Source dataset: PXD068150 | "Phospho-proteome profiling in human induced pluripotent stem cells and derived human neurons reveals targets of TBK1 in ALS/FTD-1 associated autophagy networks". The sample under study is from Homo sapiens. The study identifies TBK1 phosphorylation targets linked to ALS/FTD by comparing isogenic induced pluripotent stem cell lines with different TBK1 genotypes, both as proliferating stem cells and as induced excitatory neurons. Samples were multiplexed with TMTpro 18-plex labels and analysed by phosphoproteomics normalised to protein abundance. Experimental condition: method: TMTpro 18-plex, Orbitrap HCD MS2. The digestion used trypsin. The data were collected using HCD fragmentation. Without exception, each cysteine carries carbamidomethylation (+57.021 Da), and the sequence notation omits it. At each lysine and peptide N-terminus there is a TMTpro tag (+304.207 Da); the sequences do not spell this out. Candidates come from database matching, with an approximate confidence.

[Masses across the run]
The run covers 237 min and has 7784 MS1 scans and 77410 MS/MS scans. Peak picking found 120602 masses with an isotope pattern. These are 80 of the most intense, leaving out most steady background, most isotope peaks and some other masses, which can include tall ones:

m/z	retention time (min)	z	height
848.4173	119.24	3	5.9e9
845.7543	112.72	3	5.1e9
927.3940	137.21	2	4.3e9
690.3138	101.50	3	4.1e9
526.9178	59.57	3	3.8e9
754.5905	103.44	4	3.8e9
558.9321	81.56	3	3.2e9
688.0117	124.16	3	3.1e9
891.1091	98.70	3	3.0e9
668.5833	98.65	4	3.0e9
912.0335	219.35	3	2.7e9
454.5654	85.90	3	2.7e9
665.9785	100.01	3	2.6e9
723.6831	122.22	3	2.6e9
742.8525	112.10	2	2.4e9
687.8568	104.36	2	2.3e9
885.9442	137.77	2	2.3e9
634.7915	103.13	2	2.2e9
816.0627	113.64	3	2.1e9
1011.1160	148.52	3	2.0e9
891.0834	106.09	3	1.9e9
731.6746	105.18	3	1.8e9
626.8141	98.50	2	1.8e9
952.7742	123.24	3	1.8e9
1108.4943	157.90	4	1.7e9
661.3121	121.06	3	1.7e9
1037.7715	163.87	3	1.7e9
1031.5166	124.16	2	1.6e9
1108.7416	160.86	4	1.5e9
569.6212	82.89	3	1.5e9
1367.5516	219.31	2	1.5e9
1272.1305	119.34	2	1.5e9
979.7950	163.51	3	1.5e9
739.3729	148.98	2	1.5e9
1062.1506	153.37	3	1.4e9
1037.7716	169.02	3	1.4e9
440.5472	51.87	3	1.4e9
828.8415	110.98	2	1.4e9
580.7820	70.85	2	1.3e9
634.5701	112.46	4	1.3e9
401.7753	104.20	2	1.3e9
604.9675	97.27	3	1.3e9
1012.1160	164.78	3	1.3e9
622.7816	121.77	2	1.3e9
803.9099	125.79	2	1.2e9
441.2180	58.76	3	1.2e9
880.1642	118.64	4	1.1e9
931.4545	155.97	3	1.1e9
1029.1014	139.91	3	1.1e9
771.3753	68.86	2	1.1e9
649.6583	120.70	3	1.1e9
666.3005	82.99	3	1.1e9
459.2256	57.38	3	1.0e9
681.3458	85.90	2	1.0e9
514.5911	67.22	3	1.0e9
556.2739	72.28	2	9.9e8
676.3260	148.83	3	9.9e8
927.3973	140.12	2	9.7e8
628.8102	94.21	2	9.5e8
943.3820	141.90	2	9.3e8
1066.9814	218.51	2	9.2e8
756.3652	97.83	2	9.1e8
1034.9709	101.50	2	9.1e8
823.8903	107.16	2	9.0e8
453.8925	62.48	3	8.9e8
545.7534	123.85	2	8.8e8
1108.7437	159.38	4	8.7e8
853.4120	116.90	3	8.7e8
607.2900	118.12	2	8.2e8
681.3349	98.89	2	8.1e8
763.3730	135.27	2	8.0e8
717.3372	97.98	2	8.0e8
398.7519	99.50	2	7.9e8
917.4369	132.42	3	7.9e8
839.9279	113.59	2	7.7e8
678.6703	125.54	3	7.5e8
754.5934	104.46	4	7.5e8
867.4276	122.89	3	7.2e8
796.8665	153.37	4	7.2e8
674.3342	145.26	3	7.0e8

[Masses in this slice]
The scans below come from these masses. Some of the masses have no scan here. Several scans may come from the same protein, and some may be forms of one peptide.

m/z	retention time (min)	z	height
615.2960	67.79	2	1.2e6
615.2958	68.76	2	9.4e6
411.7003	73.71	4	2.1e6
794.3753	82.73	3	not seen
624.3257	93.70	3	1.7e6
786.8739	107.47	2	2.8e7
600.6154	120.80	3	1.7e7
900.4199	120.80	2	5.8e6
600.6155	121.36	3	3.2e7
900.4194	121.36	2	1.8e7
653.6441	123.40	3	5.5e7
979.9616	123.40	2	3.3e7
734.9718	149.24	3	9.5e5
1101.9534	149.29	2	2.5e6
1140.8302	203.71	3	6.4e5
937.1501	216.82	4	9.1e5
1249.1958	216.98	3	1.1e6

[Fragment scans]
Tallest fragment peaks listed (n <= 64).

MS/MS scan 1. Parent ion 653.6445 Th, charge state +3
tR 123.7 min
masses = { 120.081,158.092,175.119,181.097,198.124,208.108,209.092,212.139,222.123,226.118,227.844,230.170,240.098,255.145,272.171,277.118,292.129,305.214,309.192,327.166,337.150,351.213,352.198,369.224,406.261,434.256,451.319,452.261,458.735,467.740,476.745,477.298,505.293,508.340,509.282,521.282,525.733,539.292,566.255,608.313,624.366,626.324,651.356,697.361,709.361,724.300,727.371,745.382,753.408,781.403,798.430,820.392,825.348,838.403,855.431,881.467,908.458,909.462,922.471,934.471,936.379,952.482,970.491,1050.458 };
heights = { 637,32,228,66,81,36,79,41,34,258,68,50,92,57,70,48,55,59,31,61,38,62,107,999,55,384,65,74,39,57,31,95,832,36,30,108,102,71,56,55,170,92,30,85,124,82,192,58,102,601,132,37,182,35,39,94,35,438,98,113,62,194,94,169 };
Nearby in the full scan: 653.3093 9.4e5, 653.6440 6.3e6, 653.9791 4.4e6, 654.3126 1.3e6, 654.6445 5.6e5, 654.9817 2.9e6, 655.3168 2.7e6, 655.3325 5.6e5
Call: EAFEQPQTSST(ph)PPR (90%); else EAFEQPQTSS(ph)TPPR (5%)
Too few site-determining ions to place the modification firmly.
Source protein: Dual specificity mitogen-activated protein kinase kinase 6 (MAP2K6, P52564)
Peak identities (top candidate): 120.081 is immonium F | 158.092 is y1-NH3 | 175.119 is y1 | 198.124 is internal QP-CO | 226.118 is internal QP | 255.145 is y2-NH3 | 272.171 is y2 | 277.118 is internal FE | 305.214 is cleaved tag | 327.166 is internal PQT | 351.213 is y3-H2O | 352.198 is y3-NH3 | 369.224 is y3 | 406.261 is a1 | 434.256 is b1 | 452.261 is y4-H3PO4 | 476.745 is y9-H3PO4(2+) | 477.298 is a2 | 505.293 is b2 | 525.733 is y9(2+) | 539.292 is y5-H3PO4 | 624.366 is a3 | 626.324 is y6-H3PO4 | 724.300 is y6 | 727.371 is y7-H3PO4 | 753.408 is a4 | 781.403 is b4 | 825.348 is y7 | 855.431 is y8-H3PO4 | 881.467 is a5 | 909.462 is b5 | 936.379 is y8-NH3 | 952.482 is y9-H3PO4 | 1050.458 is y9

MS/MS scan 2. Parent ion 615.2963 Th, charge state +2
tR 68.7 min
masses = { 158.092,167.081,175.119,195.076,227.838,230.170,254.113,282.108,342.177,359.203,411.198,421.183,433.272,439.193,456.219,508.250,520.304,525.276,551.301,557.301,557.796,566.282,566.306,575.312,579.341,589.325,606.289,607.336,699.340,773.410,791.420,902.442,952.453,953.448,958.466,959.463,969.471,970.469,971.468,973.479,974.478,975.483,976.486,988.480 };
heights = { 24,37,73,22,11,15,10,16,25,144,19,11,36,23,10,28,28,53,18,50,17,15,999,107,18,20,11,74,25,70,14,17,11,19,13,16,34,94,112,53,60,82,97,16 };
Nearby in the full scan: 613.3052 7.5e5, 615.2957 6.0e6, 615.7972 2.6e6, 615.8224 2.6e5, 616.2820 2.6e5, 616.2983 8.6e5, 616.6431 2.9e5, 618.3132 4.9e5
Call: QSSPS(ph)PSR (98%)
Source protein: SH2 domain-containing adapter protein B (SHB, Q15464)
Peak identities: 158.092 is y1-NH3 | 175.119 is y1 | 342.177 is y3-NH3 | 359.203 is y3 | 433.272 is b1 | 520.304 is b2 | 525.276 is y5-H3PO4 | 566.306 is p-H3PO4(2+) | 579.341 is a3 | 589.325 is b3-H2O | 606.289 is p-H2O(2+) | 607.336 is b3 | 699.340 is y7-H3PO4 | 773.410 is b5-H3PO4

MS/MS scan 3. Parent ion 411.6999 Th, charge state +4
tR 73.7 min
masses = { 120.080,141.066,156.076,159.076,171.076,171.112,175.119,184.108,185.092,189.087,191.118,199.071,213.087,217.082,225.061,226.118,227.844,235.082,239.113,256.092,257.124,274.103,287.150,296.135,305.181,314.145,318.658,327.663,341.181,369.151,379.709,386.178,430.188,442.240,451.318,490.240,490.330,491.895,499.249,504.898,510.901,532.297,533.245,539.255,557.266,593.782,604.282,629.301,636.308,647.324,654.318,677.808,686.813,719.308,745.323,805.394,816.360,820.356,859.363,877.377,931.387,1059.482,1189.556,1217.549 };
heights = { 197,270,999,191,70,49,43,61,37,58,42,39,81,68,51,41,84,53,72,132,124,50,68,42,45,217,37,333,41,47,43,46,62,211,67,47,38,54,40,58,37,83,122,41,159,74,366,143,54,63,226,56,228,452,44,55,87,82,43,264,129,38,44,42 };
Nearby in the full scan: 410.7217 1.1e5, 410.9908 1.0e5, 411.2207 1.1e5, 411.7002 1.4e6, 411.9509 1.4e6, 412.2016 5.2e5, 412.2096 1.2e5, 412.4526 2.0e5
Call: no peptide assigned

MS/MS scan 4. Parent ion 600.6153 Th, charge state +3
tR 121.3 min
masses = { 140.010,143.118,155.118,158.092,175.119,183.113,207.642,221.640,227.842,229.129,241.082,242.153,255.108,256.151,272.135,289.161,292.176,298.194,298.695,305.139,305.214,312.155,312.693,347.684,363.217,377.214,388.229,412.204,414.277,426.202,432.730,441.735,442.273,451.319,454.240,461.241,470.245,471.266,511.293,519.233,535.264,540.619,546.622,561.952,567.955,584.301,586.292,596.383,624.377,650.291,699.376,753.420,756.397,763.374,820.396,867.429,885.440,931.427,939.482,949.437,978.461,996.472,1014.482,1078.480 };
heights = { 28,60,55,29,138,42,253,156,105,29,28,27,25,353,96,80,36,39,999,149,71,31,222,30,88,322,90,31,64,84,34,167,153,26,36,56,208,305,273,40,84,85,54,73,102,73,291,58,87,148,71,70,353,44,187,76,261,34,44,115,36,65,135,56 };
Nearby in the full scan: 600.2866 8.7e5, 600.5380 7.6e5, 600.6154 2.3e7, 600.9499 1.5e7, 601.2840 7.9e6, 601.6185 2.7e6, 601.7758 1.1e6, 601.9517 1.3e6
Call: HS(ph)LEEGLDM(ox)VNR (99%)
Source protein: PABIR family member 2 (PABIR2, Q7Z309)
Peak identities: 158.092 is y1-NH3 | 175.119 is y1 | 221.640 is b1(2+) | 256.151 is b2-H3PO4(2+) | 272.135 is y2-NH3 | 289.161 is y2 | 305.139 is b2(2+) | 305.214 is cleaved tag | 312.693 is b3-H3PO4(2+) | 377.214 is b4-H3PO4(2+) | 388.229 is y3 | 414.277 is a1 | 426.202 is b4(2+) | 441.735 is b5-H3PO4(2+) | 442.273 is b1 | 470.245 is b6-H3PO4(2+) | 471.266 is y4-CH4SO | 511.293 is b2-H3PO4 | 519.233 is b6(2+) | 535.264 is y4 | 567.955 is p-H3PO4(3+) | 584.301 is b8-H3PO4(2+) | 586.292 is y5-CH4SO | 624.377 is b3-H3PO4 | 650.291 is y5 | 699.376 is y6-CH4SO | 753.420 is b4-H3PO4 | 756.397 is y7-CH4SO | 763.374 is y6 | 820.396 is y7 | 885.440 is y8-CH4SO | 931.427 is y8-H2O | 939.482 is b6-H3PO4 | 949.437 is y8 | 1014.482 is y9-CH4SO | 1078.480 is y9

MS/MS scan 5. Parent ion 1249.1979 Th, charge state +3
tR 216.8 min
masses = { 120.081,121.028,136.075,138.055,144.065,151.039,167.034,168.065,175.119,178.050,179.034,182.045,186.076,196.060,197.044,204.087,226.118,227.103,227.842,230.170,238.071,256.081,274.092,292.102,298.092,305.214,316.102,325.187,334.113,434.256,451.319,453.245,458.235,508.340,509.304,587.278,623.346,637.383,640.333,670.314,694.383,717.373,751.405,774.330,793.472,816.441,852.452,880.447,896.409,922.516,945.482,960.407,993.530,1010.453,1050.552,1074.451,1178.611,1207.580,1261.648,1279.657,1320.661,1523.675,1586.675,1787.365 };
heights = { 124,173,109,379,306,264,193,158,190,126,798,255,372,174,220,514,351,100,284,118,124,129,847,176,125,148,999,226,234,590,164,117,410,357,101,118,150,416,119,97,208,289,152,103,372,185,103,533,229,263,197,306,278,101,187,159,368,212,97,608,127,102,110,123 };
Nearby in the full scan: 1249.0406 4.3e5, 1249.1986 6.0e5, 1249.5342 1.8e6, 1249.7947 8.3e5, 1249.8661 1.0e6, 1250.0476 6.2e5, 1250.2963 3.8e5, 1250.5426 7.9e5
Call: EPGEVEFDIEEDYT(ph)T(ph)DEDM(ox)VEGVEGK (45%); else EPGEVEFDIEEDY(ph)TT(ph)DEDM(ox)VEGVEGK (25%); else EPGEVEFDIEEDY(ph)T(ph)TDEDM(ox)VEGVEGK (20%)
Too few site-determining ions to place the modification firmly.
Source protein: Histone lysine demethylase PHF8 (PHF8, Q9UPP1)
Peak identities (top candidate): 120.081 is immonium F | 136.075 is immonium Y | 305.214 is cleaved tag | 434.256 is b1 | 451.319 is y1 | 453.245 is y6-NH3(2+) | 508.340 is y2 | 637.383 is y3 | 717.373 is b4 | 793.472 is y5 | 816.441 is b5 | 922.516 is y6 | 945.482 is b6 | 1207.580 is b8 | 1320.661 is b9

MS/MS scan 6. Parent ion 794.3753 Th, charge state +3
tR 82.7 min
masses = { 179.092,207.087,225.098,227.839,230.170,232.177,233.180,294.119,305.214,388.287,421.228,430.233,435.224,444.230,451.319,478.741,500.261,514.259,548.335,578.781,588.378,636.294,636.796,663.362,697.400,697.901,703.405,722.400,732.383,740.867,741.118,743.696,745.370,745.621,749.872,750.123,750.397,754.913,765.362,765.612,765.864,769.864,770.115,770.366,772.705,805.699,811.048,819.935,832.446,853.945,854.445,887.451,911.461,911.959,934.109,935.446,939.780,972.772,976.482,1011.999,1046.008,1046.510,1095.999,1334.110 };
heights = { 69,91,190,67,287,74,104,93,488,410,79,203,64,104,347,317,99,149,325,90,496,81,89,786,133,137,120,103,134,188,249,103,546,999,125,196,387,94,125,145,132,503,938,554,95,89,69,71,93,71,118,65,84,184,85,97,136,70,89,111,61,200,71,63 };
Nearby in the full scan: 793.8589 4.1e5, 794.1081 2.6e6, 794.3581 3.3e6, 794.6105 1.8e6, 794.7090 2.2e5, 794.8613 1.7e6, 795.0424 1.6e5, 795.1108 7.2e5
Call: no peptide assigned

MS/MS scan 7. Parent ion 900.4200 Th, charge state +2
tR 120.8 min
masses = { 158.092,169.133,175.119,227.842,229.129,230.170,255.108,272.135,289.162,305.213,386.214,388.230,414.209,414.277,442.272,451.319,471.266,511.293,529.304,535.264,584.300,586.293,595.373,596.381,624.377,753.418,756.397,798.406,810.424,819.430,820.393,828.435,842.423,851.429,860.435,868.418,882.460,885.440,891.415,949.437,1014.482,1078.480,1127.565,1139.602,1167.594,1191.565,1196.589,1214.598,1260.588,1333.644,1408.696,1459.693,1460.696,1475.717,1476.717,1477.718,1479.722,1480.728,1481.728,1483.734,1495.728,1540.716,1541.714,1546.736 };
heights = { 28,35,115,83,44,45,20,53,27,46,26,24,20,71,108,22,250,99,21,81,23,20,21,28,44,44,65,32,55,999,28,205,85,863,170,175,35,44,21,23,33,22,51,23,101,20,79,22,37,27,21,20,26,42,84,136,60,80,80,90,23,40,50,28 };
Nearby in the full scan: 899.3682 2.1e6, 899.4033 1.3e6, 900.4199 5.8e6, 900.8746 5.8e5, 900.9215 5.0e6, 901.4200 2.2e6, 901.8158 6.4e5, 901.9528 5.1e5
The same neutral mass as scan 4, in a different charge state and at about the same time. The peaks in common include that scan's b1, y1, y2, y3, y4, y7, y8 and y9.
Call: HS(ph)LEEGLDM(ox)VNR (99%)
Source protein: PABIR family member 2 (PABIR2, Q7Z309)
Peak identities: 158.092 is y1-NH3 | 175.119 is y1 | 272.135 is y2-NH3 | 289.162 is y2 | 305.213 is cleaved tag | 388.230 is y3 | 414.277 is a1 | 442.272 is b1 | 471.266 is y4-CH4SO | 511.293 is b2-H3PO4 | 535.264 is y4 | 584.300 is b8-H3PO4(2+) | 586.293 is y5-CH4SO | 624.377 is b3-H3PO4 | 753.418 is b4-H3PO4 | 756.397 is y7-CH4SO | 820.393 is y7 | 851.429 is p-H3PO4(2+) | 868.418 is p-CH4SO(2+) | 882.460 is b5-H3PO4 | 885.440 is y8-CH4SO | 891.415 is p-H2O(2+) | 949.437 is y8 | 1014.482 is y9-CH4SO | 1078.480 is y9 | 1127.565 is y10-CH4SO | 1167.594 is b8-H3PO4 | 1191.565 is y10 | 1260.588 is y11-H3PO4

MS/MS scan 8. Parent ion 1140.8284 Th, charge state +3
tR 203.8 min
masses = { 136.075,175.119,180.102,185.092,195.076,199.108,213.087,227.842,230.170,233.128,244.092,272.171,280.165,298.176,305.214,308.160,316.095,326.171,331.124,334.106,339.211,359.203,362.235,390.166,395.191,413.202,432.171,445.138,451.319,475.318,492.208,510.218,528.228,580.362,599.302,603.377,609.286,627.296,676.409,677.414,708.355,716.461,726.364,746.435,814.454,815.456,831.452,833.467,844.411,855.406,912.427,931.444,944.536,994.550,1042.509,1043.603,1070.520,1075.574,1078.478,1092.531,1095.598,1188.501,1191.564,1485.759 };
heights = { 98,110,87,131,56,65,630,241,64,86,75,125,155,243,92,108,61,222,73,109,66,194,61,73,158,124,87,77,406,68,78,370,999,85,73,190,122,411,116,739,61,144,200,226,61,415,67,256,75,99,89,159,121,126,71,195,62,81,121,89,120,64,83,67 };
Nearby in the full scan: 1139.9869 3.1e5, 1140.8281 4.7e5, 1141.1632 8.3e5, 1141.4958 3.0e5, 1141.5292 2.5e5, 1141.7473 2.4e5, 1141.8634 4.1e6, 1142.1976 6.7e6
Call: GIQLYDTPYEPEGQSVDS(ph)DS(ph)ESTVSPR (25%); else GIQLYDTPYEPEGQSVDS(ph)DSES(ph)TVSPR (20%); else GIQLYDTPYEPEGQSVDS(ph)DSEST(ph)VSPR (5%); else GIQLYDTPY(ph)EPEGQSVDSDS(ph)ESTVSPR (5%)
Too few site-determining ions to place the modification firmly.
Source protein: SH2 domain-containing adapter protein B (SHB, Q15464), if the peptide is right
Peak identities (top candidate): 136.075 is immonium Y | 175.119 is y1 | 272.171 is y2 | 280.165 is y5(2+) | 305.214 is cleaved tag | 359.203 is y3 | 362.235 is b1 | 475.318 is b2 | 603.377 is b3 | 716.461 is b4 | 844.411 is y8-H3PO4 | 994.550 is b6 | 1095.598 is b7

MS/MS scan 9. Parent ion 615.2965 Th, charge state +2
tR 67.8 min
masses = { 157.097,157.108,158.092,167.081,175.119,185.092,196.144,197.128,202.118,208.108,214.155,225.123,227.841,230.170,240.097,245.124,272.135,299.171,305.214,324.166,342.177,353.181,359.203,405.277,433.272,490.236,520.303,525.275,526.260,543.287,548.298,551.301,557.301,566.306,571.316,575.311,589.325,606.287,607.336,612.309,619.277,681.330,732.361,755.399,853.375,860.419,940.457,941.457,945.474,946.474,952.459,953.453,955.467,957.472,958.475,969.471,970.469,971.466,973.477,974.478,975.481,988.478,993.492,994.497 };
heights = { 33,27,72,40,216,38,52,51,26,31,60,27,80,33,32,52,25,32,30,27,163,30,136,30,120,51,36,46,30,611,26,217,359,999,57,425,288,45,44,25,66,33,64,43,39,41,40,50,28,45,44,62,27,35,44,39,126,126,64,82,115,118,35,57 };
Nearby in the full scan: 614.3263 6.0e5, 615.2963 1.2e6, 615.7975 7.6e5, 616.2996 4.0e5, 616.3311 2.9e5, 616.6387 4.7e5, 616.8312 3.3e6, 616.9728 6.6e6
Same precursor as scan 2. A modification may sit on another residue here, which would move the fragments between the two sites. The peaks in common include that scan's b1, b2, y1 and y3.
Call: QSS(ph)PSPSR (98%)
Source protein: SH2 domain-containing adapter protein B (SHB, Q15464)
Peak identities: 157.097 is internal PS-CO | 157.108 is y1-H2O | 158.092 is y1-NH3 | 167.081 is internal PS-H2O | 175.119 is y1 | 185.092 is internal PS | 245.124 is y2-NH3 | 305.214 is cleaved tag | 342.177 is y3-NH3 | 359.203 is y3 | 405.277 is a1 | 433.272 is b1 | 520.303 is b2 | 525.275 is y5-H2O | 526.260 is y5-NH3 | 543.287 is y5 | 566.306 is p-H3PO4(2+) | 589.325 is b3-H3PO4 | 606.287 is p-H2O(2+) | 612.309 is y6-H3PO4 | 853.375 is b5-H2O

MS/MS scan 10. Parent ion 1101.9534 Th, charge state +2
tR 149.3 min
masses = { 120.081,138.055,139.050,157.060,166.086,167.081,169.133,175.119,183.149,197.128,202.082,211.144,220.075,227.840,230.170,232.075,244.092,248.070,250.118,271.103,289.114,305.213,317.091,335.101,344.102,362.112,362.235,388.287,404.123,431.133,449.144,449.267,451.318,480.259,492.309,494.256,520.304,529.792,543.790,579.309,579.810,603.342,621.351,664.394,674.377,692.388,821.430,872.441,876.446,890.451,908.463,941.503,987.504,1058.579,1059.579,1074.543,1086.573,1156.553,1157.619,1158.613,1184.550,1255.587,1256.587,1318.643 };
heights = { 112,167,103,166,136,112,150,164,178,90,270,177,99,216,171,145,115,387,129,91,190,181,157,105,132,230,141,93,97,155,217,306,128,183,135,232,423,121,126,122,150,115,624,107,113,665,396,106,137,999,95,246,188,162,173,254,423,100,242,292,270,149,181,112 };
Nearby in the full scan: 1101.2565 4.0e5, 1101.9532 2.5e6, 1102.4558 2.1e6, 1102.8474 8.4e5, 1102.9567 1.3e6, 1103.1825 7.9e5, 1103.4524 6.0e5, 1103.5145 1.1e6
Call: GSATAES(ph)PVACSNSCSSF (99%)
Source protein: PABIR family member 2 (PABIR2, Q7Z309)
Peak identities: 120.081 is immonium F | 166.086 is y1 | 169.133 is internal PV-CO | 197.128 is internal PV | 202.082 is internal SN | 220.075 is internal CS-CO | 232.075 is internal AC | 248.070 is internal CS | 271.103 is internal SNS-H2O | 289.114 is internal SNS | 305.213 is cleaved tag | 317.091 is internal SCS-H2O | 335.101 is internal SCS | 344.102 is internal CSN-H2O | 362.112 is internal CSN | 362.235 is b1 | 449.144 is internal CSNS | 449.267 is b2 | 492.309 is a3 | 520.304 is b3 | 603.342 is b4-H2O | 621.351 is b4 | 664.394 is a5 | 674.377 is b5-H2O | 692.388 is b5 | 821.430 is b6 | 890.451 is b7-H3PO4 | 987.504 is b8-H3PO4 | 1086.573 is b9-H3PO4 | 1156.553 is a9 | 1157.619 is b10-H3PO4 | 1158.613 is b10-H3PO4 iso1 | 1184.550 is b9 | 1255.587 is b10 | 1256.587 is b10 iso1

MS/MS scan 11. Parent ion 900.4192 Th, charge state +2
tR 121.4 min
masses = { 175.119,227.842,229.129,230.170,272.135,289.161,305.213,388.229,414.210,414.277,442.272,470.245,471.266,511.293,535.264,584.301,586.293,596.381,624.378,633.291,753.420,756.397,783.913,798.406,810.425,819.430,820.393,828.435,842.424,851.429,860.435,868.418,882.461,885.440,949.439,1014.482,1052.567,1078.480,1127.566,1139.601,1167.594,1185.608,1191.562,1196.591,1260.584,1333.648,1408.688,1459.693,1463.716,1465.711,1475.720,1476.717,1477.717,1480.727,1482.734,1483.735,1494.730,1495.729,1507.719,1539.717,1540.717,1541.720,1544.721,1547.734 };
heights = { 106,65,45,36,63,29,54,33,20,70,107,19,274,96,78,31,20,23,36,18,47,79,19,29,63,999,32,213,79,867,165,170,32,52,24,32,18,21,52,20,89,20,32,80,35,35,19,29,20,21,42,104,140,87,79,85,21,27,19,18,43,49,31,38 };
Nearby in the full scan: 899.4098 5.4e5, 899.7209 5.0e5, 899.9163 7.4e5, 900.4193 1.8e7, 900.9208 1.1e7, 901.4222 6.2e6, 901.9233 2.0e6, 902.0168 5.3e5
The same neutral mass as scan 4, at another charge and at about the same time. The peaks in common include scan 4's b1, y1, y2, y3, y4, y7, y8 and y9.
Call: HS(ph)LEEGLDM(ox)VNR (99%)
Source protein: PABIR family member 2 (PABIR2, Q7Z309)
Peak identities: 175.119 is y1 | 272.135 is y2-NH3 | 289.161 is y2 | 305.213 is cleaved tag | 388.229 is y3 | 414.277 is a1 | 442.272 is b1 | 470.245 is b6-H3PO4(2+) | 471.266 is y4-CH4SO | 511.293 is b2-H3PO4 | 535.264 is y4 | 584.301 is b8-H3PO4(2+) | 586.293 is y5-CH4SO | 624.378 is b3-H3PO4 | 633.291 is b8(2+) | 753.420 is b4-H3PO4 | 756.397 is y7-CH4SO | 820.393 is y7 | 851.429 is p-H3PO4(2+) | 868.418 is p-CH4SO(2+) | 882.461 is b5-H3PO4 | 885.440 is y8-CH4SO | 949.439 is y8 | 1014.482 is y9-CH4SO | 1052.567 is b7-H3PO4 | 1078.480 is y9 | 1127.566 is y10-CH4SO | 1167.594 is b8-H3PO4 | 1191.562 is y10 | 1260.584 is y11-H3PO4

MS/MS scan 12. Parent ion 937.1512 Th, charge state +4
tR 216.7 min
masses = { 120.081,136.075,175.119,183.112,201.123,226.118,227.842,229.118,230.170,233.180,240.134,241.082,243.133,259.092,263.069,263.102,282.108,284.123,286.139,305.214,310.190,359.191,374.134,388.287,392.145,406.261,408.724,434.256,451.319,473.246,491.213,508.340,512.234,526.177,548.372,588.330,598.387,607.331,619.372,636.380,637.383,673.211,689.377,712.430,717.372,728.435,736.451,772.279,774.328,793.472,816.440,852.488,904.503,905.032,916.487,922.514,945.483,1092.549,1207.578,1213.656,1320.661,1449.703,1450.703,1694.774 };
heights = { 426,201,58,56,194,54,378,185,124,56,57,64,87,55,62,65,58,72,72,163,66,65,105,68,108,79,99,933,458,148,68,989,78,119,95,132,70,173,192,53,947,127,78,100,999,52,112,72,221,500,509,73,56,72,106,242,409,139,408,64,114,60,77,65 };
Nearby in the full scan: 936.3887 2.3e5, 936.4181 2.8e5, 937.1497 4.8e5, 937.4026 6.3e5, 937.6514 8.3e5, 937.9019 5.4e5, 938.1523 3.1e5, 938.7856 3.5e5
Call: EPGEVEFDIEEDYT(ph)T(ph)DEDM(ox)VEGVEGK (50%); else EPGEVEFDIEEDY(ph)T(ph)TDEDM(ox)VEGVEGK (25%); else EPGEVEFDIEEDY(ph)TT(ph)DEDM(ox)VEGVEGK (25%)
Too few site-determining ions to place the modification firmly.
Source protein: Histone lysine demethylase PHF8 (PHF8, Q9UPP1)
Peak identities (top candidate): 120.081 is immonium F | 136.075 is immonium Y | 201.123 is internal EV-CO | 229.118 is internal EV | 241.082 is internal EE-H2O | 243.133 is internal IE | 259.092 is internal EE | 263.069 is internal DM(ox) | 263.102 is internal FD | 284.123 is internal PGE | 286.139 is internal GEV | 305.214 is cleaved tag | 310.190 is y3-H2O(2+) | 374.134 is internal EFD-H2O | 392.145 is internal EFD | 406.261 is a1 | 434.256 is b1 | 451.319 is y1 | 491.213 is internal VEFD | 508.340 is y2 | 512.234 is internal PGEVE | 588.330 is b3 | 619.372 is y3-H2O | 637.383 is y3 | 689.377 is a4 | 717.372 is b4 | 736.451 is y4 | 793.472 is y5 | 816.440 is b5 | 904.503 is y6-H2O | 922.514 is y6 | 945.483 is b6 | 1092.549 is b7 | 1207.578 is b8 | 1320.661 is b9 | 1449.703 is b10 | 1450.703 is b10 iso1

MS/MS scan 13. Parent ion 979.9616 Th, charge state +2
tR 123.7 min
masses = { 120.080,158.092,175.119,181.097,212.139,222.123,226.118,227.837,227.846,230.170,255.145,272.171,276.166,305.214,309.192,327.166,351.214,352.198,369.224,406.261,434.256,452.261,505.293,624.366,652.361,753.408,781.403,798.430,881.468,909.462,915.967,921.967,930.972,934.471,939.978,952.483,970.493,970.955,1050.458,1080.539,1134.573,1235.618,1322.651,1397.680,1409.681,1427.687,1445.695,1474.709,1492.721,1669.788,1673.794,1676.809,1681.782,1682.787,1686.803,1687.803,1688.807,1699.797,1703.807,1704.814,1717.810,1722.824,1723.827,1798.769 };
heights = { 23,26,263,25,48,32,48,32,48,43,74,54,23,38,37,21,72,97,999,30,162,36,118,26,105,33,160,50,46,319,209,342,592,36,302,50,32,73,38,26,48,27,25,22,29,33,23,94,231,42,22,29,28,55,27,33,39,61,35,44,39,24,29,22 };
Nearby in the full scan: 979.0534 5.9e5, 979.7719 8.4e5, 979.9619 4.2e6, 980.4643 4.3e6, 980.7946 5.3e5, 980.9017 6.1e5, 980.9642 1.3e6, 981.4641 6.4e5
The same neutral mass as scan 1, at another charge and at about the same time. Shared peaks include that scan's b1, b2, b4, b5, y1, y2, y3 and y9.
Call: EAFEQPQTSST(ph)PPR (98%)
Source protein: Dual specificity mitogen-activated protein kinase kinase 6 (MAP2K6, P52564)
Peak identities: 120.080 is immonium F | 158.092 is y1-NH3 | 175.119 is y1 | 226.118 is internal QP | 255.145 is y2-NH3 | 272.171 is y2 | 305.214 is cleaved tag | 327.166 is internal PQT | 351.214 is y3-H2O | 352.198 is y3-NH3 | 369.224 is y3 | 406.261 is a1 | 434.256 is b1 | 452.261 is y4-H3PO4 | 505.293 is b2 | 624.366 is a3 | 652.361 is b3 | 753.408 is a4 | 781.403 is b4 | 881.468 is a5 | 909.462 is b5 | 930.972 is p-H3PO4(2+) | 952.483 is y9-H3PO4 | 970.955 is p-H2O(2+) | 1050.458 is y9 | 1080.539 is y10-H3PO4 | 1134.573 is b7 | 1235.618 is b8 | 1322.651 is b9 | 1409.681 is b10 | 1427.687 is y13-H3PO4 | 1492.721 is b11-H3PO4

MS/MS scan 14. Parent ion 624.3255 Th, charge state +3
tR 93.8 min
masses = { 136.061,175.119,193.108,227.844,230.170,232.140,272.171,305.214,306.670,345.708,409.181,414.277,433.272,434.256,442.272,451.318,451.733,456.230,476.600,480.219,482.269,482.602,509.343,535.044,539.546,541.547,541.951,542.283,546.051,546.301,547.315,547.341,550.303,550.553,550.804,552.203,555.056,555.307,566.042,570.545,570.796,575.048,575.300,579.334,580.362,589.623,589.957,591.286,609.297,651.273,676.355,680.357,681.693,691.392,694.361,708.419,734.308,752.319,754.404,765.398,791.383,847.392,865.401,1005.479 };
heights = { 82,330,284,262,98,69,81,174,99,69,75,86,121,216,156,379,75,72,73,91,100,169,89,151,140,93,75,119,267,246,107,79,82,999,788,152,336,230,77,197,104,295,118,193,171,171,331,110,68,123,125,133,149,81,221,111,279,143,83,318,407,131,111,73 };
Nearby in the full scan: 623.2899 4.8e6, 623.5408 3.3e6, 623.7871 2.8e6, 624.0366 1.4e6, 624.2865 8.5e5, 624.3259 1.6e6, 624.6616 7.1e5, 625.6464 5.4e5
Call: QNEDVDSAQEK (90%)
Source protein: CCR4-NOT transcription complex subunit 8 (CNOT8, Q9UFF9)
Peak identities: 305.214 is cleaved tag | 345.708 is y3-H2O(2+) | 433.272 is b1 | 451.318 is y1 | 547.315 is b2 | 580.362 is y2 | 676.355 is b3 | 691.392 is y3-NH3 | 708.419 is y3 | 791.383 is b4 | 1005.479 is b6

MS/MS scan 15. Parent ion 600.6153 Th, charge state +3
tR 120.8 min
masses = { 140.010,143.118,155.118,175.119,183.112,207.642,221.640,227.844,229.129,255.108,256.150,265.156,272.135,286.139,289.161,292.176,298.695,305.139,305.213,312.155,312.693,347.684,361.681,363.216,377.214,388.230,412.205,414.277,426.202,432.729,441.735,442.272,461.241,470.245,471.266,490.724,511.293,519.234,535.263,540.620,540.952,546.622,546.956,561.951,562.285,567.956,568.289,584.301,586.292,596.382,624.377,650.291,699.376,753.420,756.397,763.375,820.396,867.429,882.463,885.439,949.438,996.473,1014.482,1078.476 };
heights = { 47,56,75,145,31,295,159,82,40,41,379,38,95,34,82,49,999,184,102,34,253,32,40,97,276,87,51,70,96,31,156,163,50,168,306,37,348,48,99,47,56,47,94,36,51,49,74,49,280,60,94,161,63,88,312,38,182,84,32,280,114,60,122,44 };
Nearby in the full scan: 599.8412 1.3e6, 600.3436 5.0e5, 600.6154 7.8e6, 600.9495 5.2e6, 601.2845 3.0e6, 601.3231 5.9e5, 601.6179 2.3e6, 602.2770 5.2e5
Same precursor as scan 4. The peaks in common include that scan's y2, y3, y4, y5, y6, y7, y8 and y9.
Call: HS(ph)LEEGLDM(ox)VNR (99%)
Source protein: PABIR family member 2 (PABIR2, Q7Z309)
Peak identities: 175.119 is y1 | 221.640 is b1(2+) | 256.150 is b2-H3PO4(2+) | 272.135 is y2-NH3 | 286.139 is internal GLD | 289.161 is y2 | 305.139 is b2(2+) | 305.213 is cleaved tag | 312.693 is b3-H3PO4(2+) | 361.681 is b3(2+) | 377.214 is b4-H3PO4(2+) | 388.230 is y3 | 414.277 is a1 | 426.202 is b4(2+) | 441.735 is b5-H3PO4(2+) | 442.272 is b1 | 470.245 is b6-H3PO4(2+) | 471.266 is y4-CH4SO | 490.724 is b5(2+) | 511.293 is b2-H3PO4 | 519.234 is b6(2+) | 535.263 is y4 | 567.956 is p-H3PO4(3+) | 568.289 is p-H3PO4(3+) iso1 | 584.301 is b8-H3PO4(2+) | 586.292 is y5-CH4SO | 624.377 is b3-H3PO4 | 650.291 is y5 | 699.376 is y6-CH4SO | 753.420 is b4-H3PO4 | 756.397 is y7-CH4SO | 763.375 is y6 | 820.396 is y7 | 882.463 is b5-H3PO4 | 885.439 is y8-CH4SO | 949.438 is y8 | 1014.482 is y9-CH4SO | 1078.476 is y9

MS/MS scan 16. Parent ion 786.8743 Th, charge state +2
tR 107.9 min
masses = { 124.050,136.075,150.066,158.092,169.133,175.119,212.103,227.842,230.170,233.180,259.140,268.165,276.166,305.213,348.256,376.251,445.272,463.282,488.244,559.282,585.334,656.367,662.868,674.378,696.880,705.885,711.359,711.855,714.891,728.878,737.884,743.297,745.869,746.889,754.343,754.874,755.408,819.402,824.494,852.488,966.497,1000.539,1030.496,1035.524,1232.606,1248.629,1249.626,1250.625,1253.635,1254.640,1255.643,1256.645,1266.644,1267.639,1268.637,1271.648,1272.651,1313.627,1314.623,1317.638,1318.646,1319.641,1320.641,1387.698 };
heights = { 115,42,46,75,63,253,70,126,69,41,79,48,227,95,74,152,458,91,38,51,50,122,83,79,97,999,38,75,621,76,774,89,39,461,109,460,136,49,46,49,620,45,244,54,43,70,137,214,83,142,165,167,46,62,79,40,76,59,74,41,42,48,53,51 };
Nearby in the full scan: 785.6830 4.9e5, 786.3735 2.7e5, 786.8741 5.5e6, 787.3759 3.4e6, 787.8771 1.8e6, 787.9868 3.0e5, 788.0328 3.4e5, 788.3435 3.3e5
Call: AS(ph)PNPVAM(ox)ETR (99%)
Source protein: Histone deacetylase complex subunit SAP130 (SAP130, Q9H0E3)
Peak identities: 158.092 is y1-NH3 | 175.119 is y1 | 259.140 is y2-NH3 | 268.165 is internal PVA | 276.166 is y2 | 305.213 is cleaved tag | 348.256 is a1 | 376.251 is b1 | 445.272 is b2-H3PO4 | 488.244 is y4-CH4SO | 559.282 is y5-CH4SO | 656.367 is b4-H3PO4 | 737.884 is p-H3PO4(2+) | 754.343 is b4 | 754.874 is p-CH4SO(2+) | 755.408 is y7-CH4SO | 819.402 is y7 | 852.488 is b6-H3PO4 | 966.497 is y9-CH4SO | 1030.496 is y9

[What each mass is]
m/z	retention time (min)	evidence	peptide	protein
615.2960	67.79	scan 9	QSS(ph)PSPSR	SHB
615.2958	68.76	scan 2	QSSPS(ph)PSR	SHB
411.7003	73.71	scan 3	no label	-
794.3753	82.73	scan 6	no label	-
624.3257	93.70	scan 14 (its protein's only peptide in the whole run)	QNEDVDSAQEK	CNOT8 (rests on one peptide)
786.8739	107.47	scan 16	AS(ph)PNPVAM(ox)ETR	SAP130
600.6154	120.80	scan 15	HS(ph)LEEGLDM(ox)VNR	PABIR2
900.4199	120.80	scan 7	HS(ph)LEEGLDM(ox)VNR	PABIR2
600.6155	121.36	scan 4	HS(ph)LEEGLDM(ox)VNR	PABIR2
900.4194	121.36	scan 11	HS(ph)LEEGLDM(ox)VNR	PABIR2
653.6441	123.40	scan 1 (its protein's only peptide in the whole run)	EAFEQPQTSST(ph)PPR (site uncertain)	MAP2K6 (rests on one peptide)
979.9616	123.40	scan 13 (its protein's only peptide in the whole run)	EAFEQPQTSST(ph)PPR	MAP2K6 (rests on one peptide)
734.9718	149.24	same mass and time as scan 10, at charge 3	GSATAES(ph)PVACSNSCSSF	PABIR2
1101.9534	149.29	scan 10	GSATAES(ph)PVACSNSCSSF	PABIR2
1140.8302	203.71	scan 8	GIQLYDTPYEPEGQSVDS(ph)DS(ph)ESTVSPR (only a guess)	SHB, if the peptide is right
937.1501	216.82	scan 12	EPGEVEFDIEEDYT(ph)T(ph)DEDM(ox)VEGVEGK (site uncertain)	PHF8
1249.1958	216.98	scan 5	EPGEVEFDIEEDYT(ph)T(ph)DEDM(ox)VEGVEGK (site uncertain)	PHF8

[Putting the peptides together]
- Scans 4, 7, 10, 11 and 15: 2 peptides of PABIR family member 2 (PABIR2, Q7Z309). These scans cover residues 57-68 and 221-238 of its 247 residues.